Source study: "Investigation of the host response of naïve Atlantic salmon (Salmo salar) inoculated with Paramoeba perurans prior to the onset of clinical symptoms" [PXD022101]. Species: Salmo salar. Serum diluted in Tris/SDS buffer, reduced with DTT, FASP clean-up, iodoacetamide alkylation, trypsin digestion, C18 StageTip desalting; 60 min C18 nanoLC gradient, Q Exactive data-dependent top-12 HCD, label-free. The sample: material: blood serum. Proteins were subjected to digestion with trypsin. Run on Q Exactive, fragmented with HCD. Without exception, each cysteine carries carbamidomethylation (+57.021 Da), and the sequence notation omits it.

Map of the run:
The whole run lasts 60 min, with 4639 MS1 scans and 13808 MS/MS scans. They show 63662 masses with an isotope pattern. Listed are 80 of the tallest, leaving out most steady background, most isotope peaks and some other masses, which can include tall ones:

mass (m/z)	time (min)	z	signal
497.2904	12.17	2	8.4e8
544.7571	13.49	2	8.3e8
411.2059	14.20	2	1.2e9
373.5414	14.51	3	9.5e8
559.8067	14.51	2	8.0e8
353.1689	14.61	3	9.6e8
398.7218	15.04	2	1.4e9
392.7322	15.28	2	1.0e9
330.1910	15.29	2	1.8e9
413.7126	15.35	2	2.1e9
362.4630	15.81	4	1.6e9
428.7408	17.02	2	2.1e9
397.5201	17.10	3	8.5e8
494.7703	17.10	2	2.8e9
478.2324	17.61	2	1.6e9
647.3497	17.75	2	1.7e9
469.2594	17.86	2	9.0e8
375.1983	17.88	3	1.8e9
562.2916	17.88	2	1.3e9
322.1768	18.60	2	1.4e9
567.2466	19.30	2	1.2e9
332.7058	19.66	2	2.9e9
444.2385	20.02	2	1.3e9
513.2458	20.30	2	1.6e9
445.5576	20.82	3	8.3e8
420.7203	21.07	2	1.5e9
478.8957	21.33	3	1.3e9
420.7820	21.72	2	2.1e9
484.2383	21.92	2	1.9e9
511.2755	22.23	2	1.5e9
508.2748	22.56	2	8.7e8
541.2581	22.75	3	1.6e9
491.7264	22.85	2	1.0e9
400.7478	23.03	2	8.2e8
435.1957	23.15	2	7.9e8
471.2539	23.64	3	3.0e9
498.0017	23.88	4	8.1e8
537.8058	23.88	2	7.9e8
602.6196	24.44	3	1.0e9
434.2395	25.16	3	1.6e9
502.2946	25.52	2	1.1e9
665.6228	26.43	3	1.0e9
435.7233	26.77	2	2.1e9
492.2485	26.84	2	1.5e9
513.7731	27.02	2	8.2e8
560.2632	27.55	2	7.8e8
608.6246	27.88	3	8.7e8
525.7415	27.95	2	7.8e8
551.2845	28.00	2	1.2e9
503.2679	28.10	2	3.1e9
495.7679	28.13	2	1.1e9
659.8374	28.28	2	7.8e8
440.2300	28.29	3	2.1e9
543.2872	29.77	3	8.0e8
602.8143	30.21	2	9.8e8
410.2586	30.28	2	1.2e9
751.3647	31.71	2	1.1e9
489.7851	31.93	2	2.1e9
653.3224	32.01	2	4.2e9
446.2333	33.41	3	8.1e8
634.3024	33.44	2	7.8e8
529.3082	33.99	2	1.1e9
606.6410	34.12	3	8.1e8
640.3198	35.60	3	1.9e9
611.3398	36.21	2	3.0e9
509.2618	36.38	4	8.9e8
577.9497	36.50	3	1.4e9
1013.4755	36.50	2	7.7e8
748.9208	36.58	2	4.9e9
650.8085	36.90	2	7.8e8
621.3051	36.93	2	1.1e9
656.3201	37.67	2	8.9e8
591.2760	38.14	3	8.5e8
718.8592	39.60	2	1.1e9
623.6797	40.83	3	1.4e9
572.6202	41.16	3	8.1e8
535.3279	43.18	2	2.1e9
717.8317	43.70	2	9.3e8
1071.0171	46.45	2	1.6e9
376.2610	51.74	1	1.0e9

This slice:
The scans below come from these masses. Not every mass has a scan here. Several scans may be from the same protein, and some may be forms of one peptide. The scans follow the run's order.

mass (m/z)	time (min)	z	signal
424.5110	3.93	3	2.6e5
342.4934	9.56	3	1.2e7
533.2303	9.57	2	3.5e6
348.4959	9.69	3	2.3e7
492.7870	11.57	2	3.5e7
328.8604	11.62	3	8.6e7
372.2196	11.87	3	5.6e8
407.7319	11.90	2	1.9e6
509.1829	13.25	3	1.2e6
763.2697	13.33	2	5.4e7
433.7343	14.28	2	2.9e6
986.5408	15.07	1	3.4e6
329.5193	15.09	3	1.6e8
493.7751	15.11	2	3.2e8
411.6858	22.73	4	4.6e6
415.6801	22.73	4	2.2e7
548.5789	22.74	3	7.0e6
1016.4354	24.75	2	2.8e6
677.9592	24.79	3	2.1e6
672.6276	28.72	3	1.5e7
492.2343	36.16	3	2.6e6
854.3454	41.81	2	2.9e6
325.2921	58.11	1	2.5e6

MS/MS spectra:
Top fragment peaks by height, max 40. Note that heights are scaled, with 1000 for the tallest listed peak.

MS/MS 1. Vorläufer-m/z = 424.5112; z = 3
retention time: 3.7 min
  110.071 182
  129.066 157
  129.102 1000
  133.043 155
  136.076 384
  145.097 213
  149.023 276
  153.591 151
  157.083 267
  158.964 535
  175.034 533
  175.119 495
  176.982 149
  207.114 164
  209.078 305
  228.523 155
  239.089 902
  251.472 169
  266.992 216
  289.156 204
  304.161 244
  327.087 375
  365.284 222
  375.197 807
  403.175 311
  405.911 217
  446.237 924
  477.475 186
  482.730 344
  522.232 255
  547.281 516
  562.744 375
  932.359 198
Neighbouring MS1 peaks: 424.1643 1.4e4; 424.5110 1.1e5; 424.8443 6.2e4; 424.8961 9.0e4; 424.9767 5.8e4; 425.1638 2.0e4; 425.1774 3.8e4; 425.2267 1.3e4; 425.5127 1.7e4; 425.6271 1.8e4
Proposed peptide: M(ox)CCEKTAAER
Reliability: high
Protein: Albumin 2 (alb2, Q03156) (or a close relative)
Fragment annotation: {"y4": 446.237, "y3": 375.197, "y5": 547.281, "y1": 175.119, "y9^2": 562.744, "y8^2": 482.730, "prec-64^3": 403.175, "y2": 304.161, "immonium C(cam)": 133.043}

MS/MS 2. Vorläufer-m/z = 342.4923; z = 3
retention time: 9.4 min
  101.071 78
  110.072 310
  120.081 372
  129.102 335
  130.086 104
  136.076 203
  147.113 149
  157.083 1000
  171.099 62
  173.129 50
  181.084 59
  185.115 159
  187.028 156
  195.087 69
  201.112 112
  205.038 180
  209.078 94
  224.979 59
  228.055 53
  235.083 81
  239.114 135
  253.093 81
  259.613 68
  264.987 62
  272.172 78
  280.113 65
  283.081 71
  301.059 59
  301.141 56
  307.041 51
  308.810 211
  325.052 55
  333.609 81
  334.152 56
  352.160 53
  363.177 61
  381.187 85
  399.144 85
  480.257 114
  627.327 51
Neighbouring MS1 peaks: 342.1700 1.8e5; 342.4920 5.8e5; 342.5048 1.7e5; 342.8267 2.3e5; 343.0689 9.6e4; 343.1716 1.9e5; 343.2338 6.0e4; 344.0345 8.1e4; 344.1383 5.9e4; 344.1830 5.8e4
Proposed peptide: THCFVD(-h2o)HK
Reliability: fairly high
Protein: Albumin 2 (alb2, Q03156) (or a close relative)
Fragment annotation: {"immonium F": 120.081, "y1-18": 129.102, "immonium H": 110.072, "y7^3": 308.810, "y1": 147.113, "b2": 239.114, "y4": 480.257, "y1-17": 130.086, "y3": 381.187, "b3": 399.144, "y3-18": 363.177, "int VD(-h2o)H": 334.152, "y5": 627.327}

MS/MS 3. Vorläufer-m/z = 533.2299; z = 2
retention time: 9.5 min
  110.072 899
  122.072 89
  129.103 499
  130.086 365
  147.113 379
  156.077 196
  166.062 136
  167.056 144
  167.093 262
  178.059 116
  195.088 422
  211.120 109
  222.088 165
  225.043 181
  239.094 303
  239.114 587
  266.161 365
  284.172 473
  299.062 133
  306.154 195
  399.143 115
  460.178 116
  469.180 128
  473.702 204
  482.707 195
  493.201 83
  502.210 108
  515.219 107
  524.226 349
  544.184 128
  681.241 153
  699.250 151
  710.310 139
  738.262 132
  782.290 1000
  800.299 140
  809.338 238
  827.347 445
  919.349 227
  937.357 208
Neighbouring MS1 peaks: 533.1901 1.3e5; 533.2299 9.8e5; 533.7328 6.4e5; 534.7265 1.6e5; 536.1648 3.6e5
Compared with scan 2, the neutral mass is about 39.99 Da heavier. Shared peaks include scan 2's b2, b3 and y1.
Proposed peptide: THCFVDHK + a sodium ion in place of a proton (+21.982 Da) (site open)
Reliability: fairly high
Protein: Albumin 2 (alb2, Q03156) (or a close relative)
Fragment annotation: {"b6": 782.290, "immonium H": 110.072, "b2": 239.114, "y1-18": 129.103, "y2": 284.172, "y6": 827.347, "y1": 147.113, "y1-17": 130.086, "y2-18": 266.161, "prec-18^2": 524.226, "y6-18": 809.338, "b7": 919.349, "y7-18^2": 473.702, "y7^2": 482.707, "int CFVD(na)": 544.184, "b7^2": 460.178, "b3": 399.143, "a2": 211.120}

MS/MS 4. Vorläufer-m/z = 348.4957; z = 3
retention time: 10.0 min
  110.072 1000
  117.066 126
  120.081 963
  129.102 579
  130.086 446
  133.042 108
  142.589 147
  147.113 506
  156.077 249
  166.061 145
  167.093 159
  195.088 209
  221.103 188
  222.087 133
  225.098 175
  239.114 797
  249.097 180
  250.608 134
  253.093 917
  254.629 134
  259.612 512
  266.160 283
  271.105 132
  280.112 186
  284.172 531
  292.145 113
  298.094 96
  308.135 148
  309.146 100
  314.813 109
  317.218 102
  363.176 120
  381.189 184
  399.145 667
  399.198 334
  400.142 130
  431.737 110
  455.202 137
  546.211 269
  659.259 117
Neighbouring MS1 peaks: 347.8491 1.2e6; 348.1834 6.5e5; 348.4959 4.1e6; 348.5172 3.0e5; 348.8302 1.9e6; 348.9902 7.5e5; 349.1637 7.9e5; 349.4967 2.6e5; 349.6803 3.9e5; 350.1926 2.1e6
Compared with scan 2, this peptide measures about 18.01 Da heavier. Shared peaks include scan 2's b2, b3 and y1. Shifted by that mass, divided by the ion's charge: scan 2's y3 to 399.198, y7^3 to 314.813.
Proposed peptide: THCFVDHK
Reliability: high
Protein: Albumin 2 (alb2, Q03156) (or a close relative)
Fragment annotation: {"immonium H": 110.072, "immonium F": 120.081, "int DH": 253.093, "b2": 239.114, "b3": 399.145, "y1-18": 129.102, "y2": 284.172, "y1": 147.113, "y1-17": 130.086, "y3": 399.198, "y2-18": 266.160, "b4": 546.211, "b2-18": 221.103, "y3-18": 381.189, "int DH-28": 225.098, "y2^2": 142.589, "y7^3": 314.813, "immonium C(cam)": 133.042, "int HC": 298.094}

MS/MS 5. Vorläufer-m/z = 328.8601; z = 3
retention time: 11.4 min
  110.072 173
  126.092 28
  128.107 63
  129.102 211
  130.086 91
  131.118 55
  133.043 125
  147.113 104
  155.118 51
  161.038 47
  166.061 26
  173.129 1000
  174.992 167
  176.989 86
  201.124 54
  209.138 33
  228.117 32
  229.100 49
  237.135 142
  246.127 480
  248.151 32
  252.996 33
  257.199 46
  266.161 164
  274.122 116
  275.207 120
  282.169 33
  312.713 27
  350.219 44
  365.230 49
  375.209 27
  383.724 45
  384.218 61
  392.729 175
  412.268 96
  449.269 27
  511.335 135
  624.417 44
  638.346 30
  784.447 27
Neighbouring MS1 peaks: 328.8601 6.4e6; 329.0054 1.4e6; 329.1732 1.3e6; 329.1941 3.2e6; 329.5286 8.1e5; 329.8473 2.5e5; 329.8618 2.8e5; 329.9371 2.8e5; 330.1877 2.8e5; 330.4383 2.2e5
Proposed peptide: SLCIVHKK
Reliability: high
Protein: Albumin 2 (alb2, Q03156) (or a close relative)
Fragment annotation: {"a2": 173.129, "int LC-28": 246.127, "y1-18": 129.102, "y6^2": 392.729, "immonium H": 110.072, "int HK": 266.161, "int VH": 237.135, "y4": 511.335, "immonium C(cam)": 133.043, "y2": 275.207, "int LC": 274.122, "y1": 147.113, "y3": 412.268, "y1-17": 130.086, "y6-17^2": 384.218, "b2": 201.124, "int VHK": 365.230, "y2-18": 257.199, "int IVH": 350.219, "y5": 624.417, "int VH-28": 209.138, "y5^2": 312.713, "y7^2": 449.269, "y6": 784.447}

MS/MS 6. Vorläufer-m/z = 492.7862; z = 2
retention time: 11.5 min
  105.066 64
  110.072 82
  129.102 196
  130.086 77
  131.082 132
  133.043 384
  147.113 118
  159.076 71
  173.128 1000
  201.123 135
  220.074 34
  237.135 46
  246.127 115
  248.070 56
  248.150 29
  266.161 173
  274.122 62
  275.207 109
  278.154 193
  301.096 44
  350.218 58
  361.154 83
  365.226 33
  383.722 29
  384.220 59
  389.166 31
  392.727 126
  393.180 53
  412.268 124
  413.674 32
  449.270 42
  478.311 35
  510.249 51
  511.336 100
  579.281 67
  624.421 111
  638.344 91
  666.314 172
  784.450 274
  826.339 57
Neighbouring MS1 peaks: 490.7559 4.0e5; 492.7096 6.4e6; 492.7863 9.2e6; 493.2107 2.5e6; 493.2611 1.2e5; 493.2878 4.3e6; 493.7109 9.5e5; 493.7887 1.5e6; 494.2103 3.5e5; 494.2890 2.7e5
The same neutral mass as scan 5, at another charge and at about the same time. The peaks in common include scan 5's y1, y2, y3, y4, y5, y6, y6^2 and y7^2.
Proposed peptide: SLCIVHKK
Reliability: high
Protein: Albumin 2 (alb2, Q03156) (or a close relative)
Fragment annotation: {"a2": 173.128, "immonium C(cam)": 133.043, "y6": 784.450, "y1-18": 129.102, "int HK": 266.161, "b2": 201.123, "y6^2": 392.727, "y3": 412.268, "y1": 147.113, "int LC-28": 246.127, "y5": 624.421, "y2": 275.207, "y4": 511.336, "b3": 361.154, "immonium H": 110.072, "y1-17": 130.086, "int LC": 274.122, "y6-17^2": 384.220, "int IVH": 350.218, "int CIVH": 510.249, "int VH": 237.135, "y7^2": 449.270, "int IVHK": 478.311}
Probable second peptide in the scan: ASCSSVDMK, charge 2, m/z 492.71; its peaks: b2 159.076, y2 278.154, y3 393.180, y5 579.281, y6 666.314, y7 826.339

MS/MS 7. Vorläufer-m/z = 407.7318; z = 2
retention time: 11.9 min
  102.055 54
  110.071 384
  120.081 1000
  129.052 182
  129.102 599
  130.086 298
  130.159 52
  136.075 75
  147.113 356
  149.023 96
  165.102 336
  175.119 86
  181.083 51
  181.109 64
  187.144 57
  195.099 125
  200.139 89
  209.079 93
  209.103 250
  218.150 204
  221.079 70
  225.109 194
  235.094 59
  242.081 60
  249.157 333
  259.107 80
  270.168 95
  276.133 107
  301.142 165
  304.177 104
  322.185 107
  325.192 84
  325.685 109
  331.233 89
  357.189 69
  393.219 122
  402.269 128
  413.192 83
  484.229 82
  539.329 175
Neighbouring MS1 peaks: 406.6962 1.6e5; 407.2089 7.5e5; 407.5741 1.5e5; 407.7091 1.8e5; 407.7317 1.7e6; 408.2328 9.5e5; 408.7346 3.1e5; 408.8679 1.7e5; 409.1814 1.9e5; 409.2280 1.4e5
Proposed peptide: FQHAIAK
Reliability: high
Protein: Albumin 2 (alb2, Q03156)
Fragment annotation: {"immonium F": 120.081, "y1-18": 129.102, "immonium H": 110.071, "y1": 147.113, "y1-17": 130.086, "int HA": 209.103, "y2": 218.150, "y5": 539.329, "y4": 402.269, "y6-17^2": 325.685, "b2": 276.133, "int HAI": 322.185, "y5^2": 270.168, "y2-18": 200.139, "y3": 331.233, "b3": 413.192, "b4": 484.229, "b2-17": 259.107, "int HA-28": 181.109}

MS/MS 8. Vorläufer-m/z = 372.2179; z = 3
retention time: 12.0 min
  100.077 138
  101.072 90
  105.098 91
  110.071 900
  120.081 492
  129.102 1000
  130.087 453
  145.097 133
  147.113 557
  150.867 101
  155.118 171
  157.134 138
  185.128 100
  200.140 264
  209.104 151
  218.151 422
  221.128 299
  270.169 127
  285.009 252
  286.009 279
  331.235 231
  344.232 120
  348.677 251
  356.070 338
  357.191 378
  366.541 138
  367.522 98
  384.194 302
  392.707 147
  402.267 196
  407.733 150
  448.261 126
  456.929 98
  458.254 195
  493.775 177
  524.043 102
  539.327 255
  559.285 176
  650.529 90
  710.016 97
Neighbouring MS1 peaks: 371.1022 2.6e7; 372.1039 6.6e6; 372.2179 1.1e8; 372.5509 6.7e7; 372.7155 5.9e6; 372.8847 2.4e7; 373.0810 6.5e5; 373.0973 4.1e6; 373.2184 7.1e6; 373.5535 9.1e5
Compared with scan 7, the neutral mass is about 300.18 Da heavier. The two peak together, so the shorter may have broken off the longer in the ion source. The peaks in common include scan 7's y1, y2, y3, y4, y5 and y5^2.
Proposed peptide: KATFQHAIAK
Reliability: high
Protein: Albumin 2 (alb2, Q03156)
Fragment annotation: {"y1-18": 129.102, "immonium H": 110.071, "y1": 147.113, "immonium F": 120.081, "y1-17": 130.087, "y2": 218.151, "b6^2": 357.191, "b7-17^2": 384.194, "b2": 200.140, "y5": 539.327, "b6-17^2": 348.677, "y3": 331.235, "y4": 402.267, "y8^2": 458.254, "y9^2": 493.775, "b5-17": 559.285, "int HA": 209.104, "y7^2": 407.733, "b7^2": 392.707, "prec-17^3": 366.541, "int AI-28": 157.134, "y5^2": 270.169, "b4": 448.261, "int AI": 185.128, "immonium Q": 101.072}

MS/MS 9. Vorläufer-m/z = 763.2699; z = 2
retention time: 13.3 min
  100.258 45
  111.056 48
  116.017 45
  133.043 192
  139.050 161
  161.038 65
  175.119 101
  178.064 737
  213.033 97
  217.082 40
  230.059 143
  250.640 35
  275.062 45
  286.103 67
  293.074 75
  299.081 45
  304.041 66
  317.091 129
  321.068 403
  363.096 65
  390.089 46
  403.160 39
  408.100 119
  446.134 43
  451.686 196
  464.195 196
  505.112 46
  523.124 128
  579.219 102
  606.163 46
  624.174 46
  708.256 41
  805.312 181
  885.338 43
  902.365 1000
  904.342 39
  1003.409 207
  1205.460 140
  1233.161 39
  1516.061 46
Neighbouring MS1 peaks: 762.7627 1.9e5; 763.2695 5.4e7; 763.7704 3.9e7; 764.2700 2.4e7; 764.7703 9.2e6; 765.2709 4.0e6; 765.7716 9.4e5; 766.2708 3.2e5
Proposed peptide: CCSDTPPEDCER
Reliability: high
Protein: Albumin 2 (alb2, Q03156) (or a close relative)
Fragment annotation: {"y7": 902.365, "b2": 321.068, "y8": 1003.409, "y7^2": 451.686, "y3": 464.195, "a1": 133.043, "y6": 805.312, "b4": 523.124, "b3": 408.100, "y4": 579.219, "y1": 175.119, "a2": 293.074, "int CSD": 363.096, "b3-18": 390.089, "b5": 624.174, "b4-18": 505.112, "b5-18": 606.163, "y7-17": 885.338, "y5": 708.256, "int DT": 217.082, "y6^2": 403.160}

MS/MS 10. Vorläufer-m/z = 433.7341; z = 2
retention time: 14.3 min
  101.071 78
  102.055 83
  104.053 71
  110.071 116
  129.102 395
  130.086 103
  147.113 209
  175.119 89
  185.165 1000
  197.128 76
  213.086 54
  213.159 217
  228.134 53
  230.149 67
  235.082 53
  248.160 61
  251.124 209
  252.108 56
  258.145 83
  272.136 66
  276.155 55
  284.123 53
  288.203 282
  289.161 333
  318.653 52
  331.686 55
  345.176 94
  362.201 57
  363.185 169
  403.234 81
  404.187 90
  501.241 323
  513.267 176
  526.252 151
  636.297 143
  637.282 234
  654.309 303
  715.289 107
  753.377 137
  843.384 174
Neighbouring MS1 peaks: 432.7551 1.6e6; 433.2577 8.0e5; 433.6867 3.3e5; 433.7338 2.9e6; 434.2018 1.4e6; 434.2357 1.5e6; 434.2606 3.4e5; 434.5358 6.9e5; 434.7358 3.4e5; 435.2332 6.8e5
Proposed peptide: LVQYSQ(deam)K
Reliability: high
Protein: Albumin 2 (alb2, Q03156) (or a close relative)
Fragment annotation: {"a2": 185.165, "y1-18": 129.102, "y5": 654.309, "y5-17": 637.282, "b2": 213.159, "y1": 147.113, "y3": 363.185, "y4": 526.252, "y5-18": 636.297, "y6": 753.377, "y1-17": 130.086, "y3-18": 345.176, "y2-18": 258.145, "immonium Q": 101.071, "y2": 276.155, "int VQ": 228.134, "y5-18^2": 318.653}

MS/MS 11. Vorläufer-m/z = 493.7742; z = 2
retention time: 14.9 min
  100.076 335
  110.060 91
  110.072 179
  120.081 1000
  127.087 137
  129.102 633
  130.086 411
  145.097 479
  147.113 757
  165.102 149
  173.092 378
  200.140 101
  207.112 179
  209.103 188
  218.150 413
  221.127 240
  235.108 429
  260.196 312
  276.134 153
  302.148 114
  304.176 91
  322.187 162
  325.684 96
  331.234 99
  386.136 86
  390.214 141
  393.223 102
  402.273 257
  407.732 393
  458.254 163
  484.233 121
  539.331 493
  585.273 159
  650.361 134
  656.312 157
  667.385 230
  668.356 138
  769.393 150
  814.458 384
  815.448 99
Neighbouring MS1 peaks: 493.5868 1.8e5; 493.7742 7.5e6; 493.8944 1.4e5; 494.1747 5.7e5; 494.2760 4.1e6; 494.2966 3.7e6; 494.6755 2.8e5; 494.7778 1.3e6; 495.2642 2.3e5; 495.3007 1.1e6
Compared with scan 8, this peptide measures about 128.10 Da lighter. Shared peaks include that scan's y1, y2, y3, y4, y5, y7^2 and y8^2.
Proposed peptide: ATFQHAIAK
Reliability: high
Protein: Albumin 2 (alb2, Q03156)
Fragment annotation: {"immonium F": 120.081, "y1": 147.113, "y1-18": 129.102, "y5": 539.331, "a2": 145.097, "y2": 218.150, "y1-17": 130.086, "y7^2": 407.732, "y7": 814.458, "b2": 173.092, "y4": 402.273, "y6": 667.385, "int HA": 209.103, "immonium H": 110.072, "y8^2": 458.254, "int HAI": 322.187, "b5": 585.273, "b6": 656.312, "int FQ": 276.134, "b7": 769.393, "y6-17": 650.361, "int FQHA": 484.233, "b3-18": 302.148, "int HAIA": 393.223, "y2-18": 200.140, "y3": 331.234, "y6-17^2": 325.684}

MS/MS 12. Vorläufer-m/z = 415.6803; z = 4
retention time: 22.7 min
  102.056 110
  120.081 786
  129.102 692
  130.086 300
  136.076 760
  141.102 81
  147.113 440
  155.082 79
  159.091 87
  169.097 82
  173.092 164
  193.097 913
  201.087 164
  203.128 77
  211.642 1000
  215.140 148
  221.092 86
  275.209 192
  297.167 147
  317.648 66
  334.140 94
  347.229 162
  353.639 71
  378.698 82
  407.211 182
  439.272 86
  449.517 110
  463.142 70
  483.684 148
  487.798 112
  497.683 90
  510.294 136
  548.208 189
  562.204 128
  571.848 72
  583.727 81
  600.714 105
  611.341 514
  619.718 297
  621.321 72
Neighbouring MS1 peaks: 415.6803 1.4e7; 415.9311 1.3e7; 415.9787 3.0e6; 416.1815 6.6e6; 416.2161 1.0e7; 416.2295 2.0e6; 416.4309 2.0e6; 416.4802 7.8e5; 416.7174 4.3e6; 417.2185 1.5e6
Proposed peptide: AELPAADQCEDFKK with a calcium ion in place of two protons (+37.947 Da) (unlocalised)
Reliability: low
Protein: Albumin 2 (alb2, Q03156) (or a close relative), if the peptide is right
Fragment annotation: {"y3^2": 211.642, "immonium F": 120.081, "y1-18": 129.102, "y1": 147.113, "y1-17": 130.086, "y2": 275.209, "a2": 173.092, "b2": 201.087, "immonium E": 102.056, "y11^3": 449.517, "y3-17^2": 203.128}

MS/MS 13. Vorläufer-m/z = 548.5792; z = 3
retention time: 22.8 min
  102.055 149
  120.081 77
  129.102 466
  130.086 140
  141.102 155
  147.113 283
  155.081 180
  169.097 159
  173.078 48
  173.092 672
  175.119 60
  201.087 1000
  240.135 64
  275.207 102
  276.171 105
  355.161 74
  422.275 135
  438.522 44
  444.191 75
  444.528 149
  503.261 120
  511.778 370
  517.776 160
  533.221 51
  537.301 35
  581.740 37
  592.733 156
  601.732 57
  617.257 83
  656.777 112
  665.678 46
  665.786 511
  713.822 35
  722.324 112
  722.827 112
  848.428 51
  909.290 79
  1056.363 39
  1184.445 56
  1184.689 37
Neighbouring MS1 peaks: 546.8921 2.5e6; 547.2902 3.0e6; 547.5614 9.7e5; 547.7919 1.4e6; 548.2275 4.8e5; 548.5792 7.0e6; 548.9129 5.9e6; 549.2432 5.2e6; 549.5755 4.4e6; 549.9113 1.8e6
Proposed peptide: AELPAADQCEDFKK with a sodium ion in place of a proton (+21.982 Da); the site is not settled
Reliability: fairly high
Protein: Albumin 2 (alb2, Q03156) (or a close relative)
Fragment annotation: {"b2": 201.087, "a2": 173.092, "y11^2": 665.786, "y1-18": 129.102, "y1": 147.113, "int PA": 169.097, "int PA-28": 141.102, "immonium E": 102.055, "y1-17": 130.086, "y3": 422.275, "y12^2 13C": 722.827, "y12^2": 722.324, "y11-18^2": 656.777, "int FK": 276.171, "y2": 275.207, "y10^2": 617.257, "immonium F": 120.081, "y11^3": 444.191, "int PAA": 240.135, "y9^2": 581.740, "y12-17^2": 713.822, "y4": 537.301}

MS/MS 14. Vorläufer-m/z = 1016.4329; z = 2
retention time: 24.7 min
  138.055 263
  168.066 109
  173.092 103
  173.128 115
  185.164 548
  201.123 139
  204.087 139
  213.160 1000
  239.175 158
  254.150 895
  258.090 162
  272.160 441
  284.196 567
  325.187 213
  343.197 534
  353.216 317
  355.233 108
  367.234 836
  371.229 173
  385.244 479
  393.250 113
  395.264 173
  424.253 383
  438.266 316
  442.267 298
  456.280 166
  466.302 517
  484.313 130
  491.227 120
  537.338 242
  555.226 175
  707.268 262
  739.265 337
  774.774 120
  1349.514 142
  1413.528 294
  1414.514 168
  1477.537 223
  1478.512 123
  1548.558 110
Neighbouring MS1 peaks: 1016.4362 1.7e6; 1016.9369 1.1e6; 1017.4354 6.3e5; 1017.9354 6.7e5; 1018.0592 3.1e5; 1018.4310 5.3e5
Proposed peptide: IVATVAPCCSGDM(ox)VTCM(ox)K
Reliability: fairly high
Protein: Albumin 2 (alb2, Q03156) (or a close relative)
Fragment annotation: {"b2": 213.160, "int VAT-18": 254.150, "b4-18": 367.234, "b3": 284.196, "a2": 185.164, "int ATVA": 343.197, "b5-18": 466.302, "b4": 385.244, "int VAT": 272.160, "y12^2": 739.265, "y12-64": 1413.528, "y12-64^2": 707.268, "b6-18": 537.338, "y4": 555.226, "int VATV": 371.229, "int PC": 258.090, "int TV": 201.123, "b5": 484.313, "y4-64": 491.227, "int TV-28": 173.128, "y13": 1548.558, "int AT": 173.092}

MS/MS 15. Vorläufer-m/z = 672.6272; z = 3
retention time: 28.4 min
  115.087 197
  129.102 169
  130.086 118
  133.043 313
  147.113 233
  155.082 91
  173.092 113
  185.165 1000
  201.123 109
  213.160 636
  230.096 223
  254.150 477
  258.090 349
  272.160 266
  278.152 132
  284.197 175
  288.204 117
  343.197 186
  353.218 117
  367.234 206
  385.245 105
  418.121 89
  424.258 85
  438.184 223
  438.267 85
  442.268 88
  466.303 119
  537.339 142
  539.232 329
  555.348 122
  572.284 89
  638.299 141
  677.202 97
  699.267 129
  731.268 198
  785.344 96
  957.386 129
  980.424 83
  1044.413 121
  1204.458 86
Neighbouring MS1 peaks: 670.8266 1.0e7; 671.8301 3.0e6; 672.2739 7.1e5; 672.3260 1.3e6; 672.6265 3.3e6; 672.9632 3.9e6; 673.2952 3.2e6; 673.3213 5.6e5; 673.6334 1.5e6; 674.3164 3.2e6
Compared with scan 14, this peptide measures about 15.99 Da lighter. The peaks in common include scan 14's b2, b3 and b4. Moved by the same mass, divided by the ion's charge: that scan's y4 to 539.232, y12^2 to 731.268.
Proposed peptide: IVATVAPCCSGDM(ox)VTCMK
Reliability: high
Protein: Albumin 2 (alb2, Q03156) (or a close relative)
Fragment annotation: {"a2": 185.165, "b2": 213.160, "int VAT-18": 254.150, "int PC": 258.090, "y4": 539.232, "immonium C(cam)": 133.043, "int VAT": 272.160, "y1": 147.113, "y3": 438.184, "int PC-28": 230.096, "b4-18": 367.234, "y12^2": 731.268, "int ATVA": 343.197, "b3": 284.197, "y1-18": 129.102, "b6-18": 537.339, "y5": 638.299, "y2": 278.152, "y8": 957.386, "y12-64^2": 699.267, "b6": 555.348, "y9": 1044.413, "b5-18": 466.303, "y1-17": 130.086, "int AT": 173.092, "int TV": 201.123, "b4": 385.245, "int PCCSGD": 677.202, "y6": 785.344, "int AT-18": 155.082, "int PCC": 418.121, "y10": 1204.458, "y9-64": 980.424}

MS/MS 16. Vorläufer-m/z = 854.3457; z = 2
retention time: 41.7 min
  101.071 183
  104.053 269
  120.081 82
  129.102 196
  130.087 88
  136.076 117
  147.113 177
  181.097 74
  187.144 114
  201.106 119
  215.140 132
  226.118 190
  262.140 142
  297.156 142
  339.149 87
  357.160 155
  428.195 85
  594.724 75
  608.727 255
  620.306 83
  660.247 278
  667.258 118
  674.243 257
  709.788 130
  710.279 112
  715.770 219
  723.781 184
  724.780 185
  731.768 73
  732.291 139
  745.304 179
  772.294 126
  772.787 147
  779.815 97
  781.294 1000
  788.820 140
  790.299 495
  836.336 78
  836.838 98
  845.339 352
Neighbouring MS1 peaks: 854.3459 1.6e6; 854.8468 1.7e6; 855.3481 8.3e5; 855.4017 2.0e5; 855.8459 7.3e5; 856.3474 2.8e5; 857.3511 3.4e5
Proposed peptide: MPQASFQEMAGMVDK and a calcium ion in place of two protons (+37.947 Da), position not fixed by the fragments
Reliability: low
Protein: Albumin 2 (alb2, Q03156), if the peptide is right
Fragment annotation: {"prec-18^2": 845.339, "immonium M": 104.053, "y1-18": 129.102, "immonium Q": 101.071, "y1": 147.113, "b3": 357.160, "y2": 262.140, "int PQA": 297.156, "y14^2": 788.820, "a2": 201.106, "y12-18^2": 667.258, "y14-18^2": 779.815, "y1-17": 130.087, "b3-18": 339.149, "b4": 428.195, "y6": 620.306, "immonium F": 120.081}

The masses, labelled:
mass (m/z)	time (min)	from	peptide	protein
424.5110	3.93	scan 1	M(ox)CCEKTAAER	alb2 (or a close relative)
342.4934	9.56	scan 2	THCFVD(-h2o)HK	alb2 (or a close relative)
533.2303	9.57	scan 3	THCFVDHK plus a sodium ion in place of a proton (+21.982 Da), site not determined	alb2 (or a close relative)
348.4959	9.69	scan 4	THCFVDHK	alb2 (or a close relative)
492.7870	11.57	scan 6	SLCIVHKK	alb2 (or a close relative)
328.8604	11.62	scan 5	SLCIVHKK	alb2 (or a close relative)
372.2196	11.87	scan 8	KATFQHAIAK	alb2
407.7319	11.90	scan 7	FQHAIAK	alb2
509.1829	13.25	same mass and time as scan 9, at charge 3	CCSDTPPEDCER	alb2 (or a close relative)
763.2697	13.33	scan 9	CCSDTPPEDCER	alb2 (or a close relative)
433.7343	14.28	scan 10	LVQYSQ(deam)K	alb2 (or a close relative)
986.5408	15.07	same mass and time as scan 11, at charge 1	ATFQHAIAK	alb2
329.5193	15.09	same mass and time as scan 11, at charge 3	ATFQHAIAK	alb2
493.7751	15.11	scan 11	ATFQHAIAK	alb2
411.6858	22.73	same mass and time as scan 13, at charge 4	AELPAADQCEDFKK with a sodium ion in place of a proton (+21.982 Da) (unlocalised)	alb2 (or a close relative)
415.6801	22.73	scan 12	AELPAADQCEDFKK with a calcium ion in place of two protons (+37.947 Da); the site is not settled (only a guess)	alb2 (or a close relative), if the peptide is right
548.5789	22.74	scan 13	AELPAADQCEDFKK + a sodium ion in place of a proton (+21.982 Da) (site open)	alb2 (or a close relative)
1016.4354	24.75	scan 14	IVATVAPCCSGDM(ox)VTCM(ox)K	alb2 (or a close relative)
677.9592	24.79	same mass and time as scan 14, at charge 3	IVATVAPCCSGDM(ox)VTCM(ox)K	alb2 (or a close relative)
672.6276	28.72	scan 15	IVATVAPCCSGDM(ox)VTCMK	alb2 (or a close relative)
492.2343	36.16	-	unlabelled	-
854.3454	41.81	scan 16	MPQASFQEMAGMVDK and a calcium ion in place of two protons (+37.947 Da), position not fixed by the fragments (only a guess)	alb2, if the peptide is right
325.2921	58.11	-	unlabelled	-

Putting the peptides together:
- Scans 1, 2, 3, 4, 5, 6, 7, 8, 9, 10, 11, 13, 14 and 15: 10 peptides of Albumin 2 (alb2, Q03156). These scans cover residues 71-82, 106-123, 134-147, 200-209, 216-223, 234-240 and 256-273 of its 608 residues. 7 of the peptides could also come from a close relative. Scans 12 and 16 may belong here too.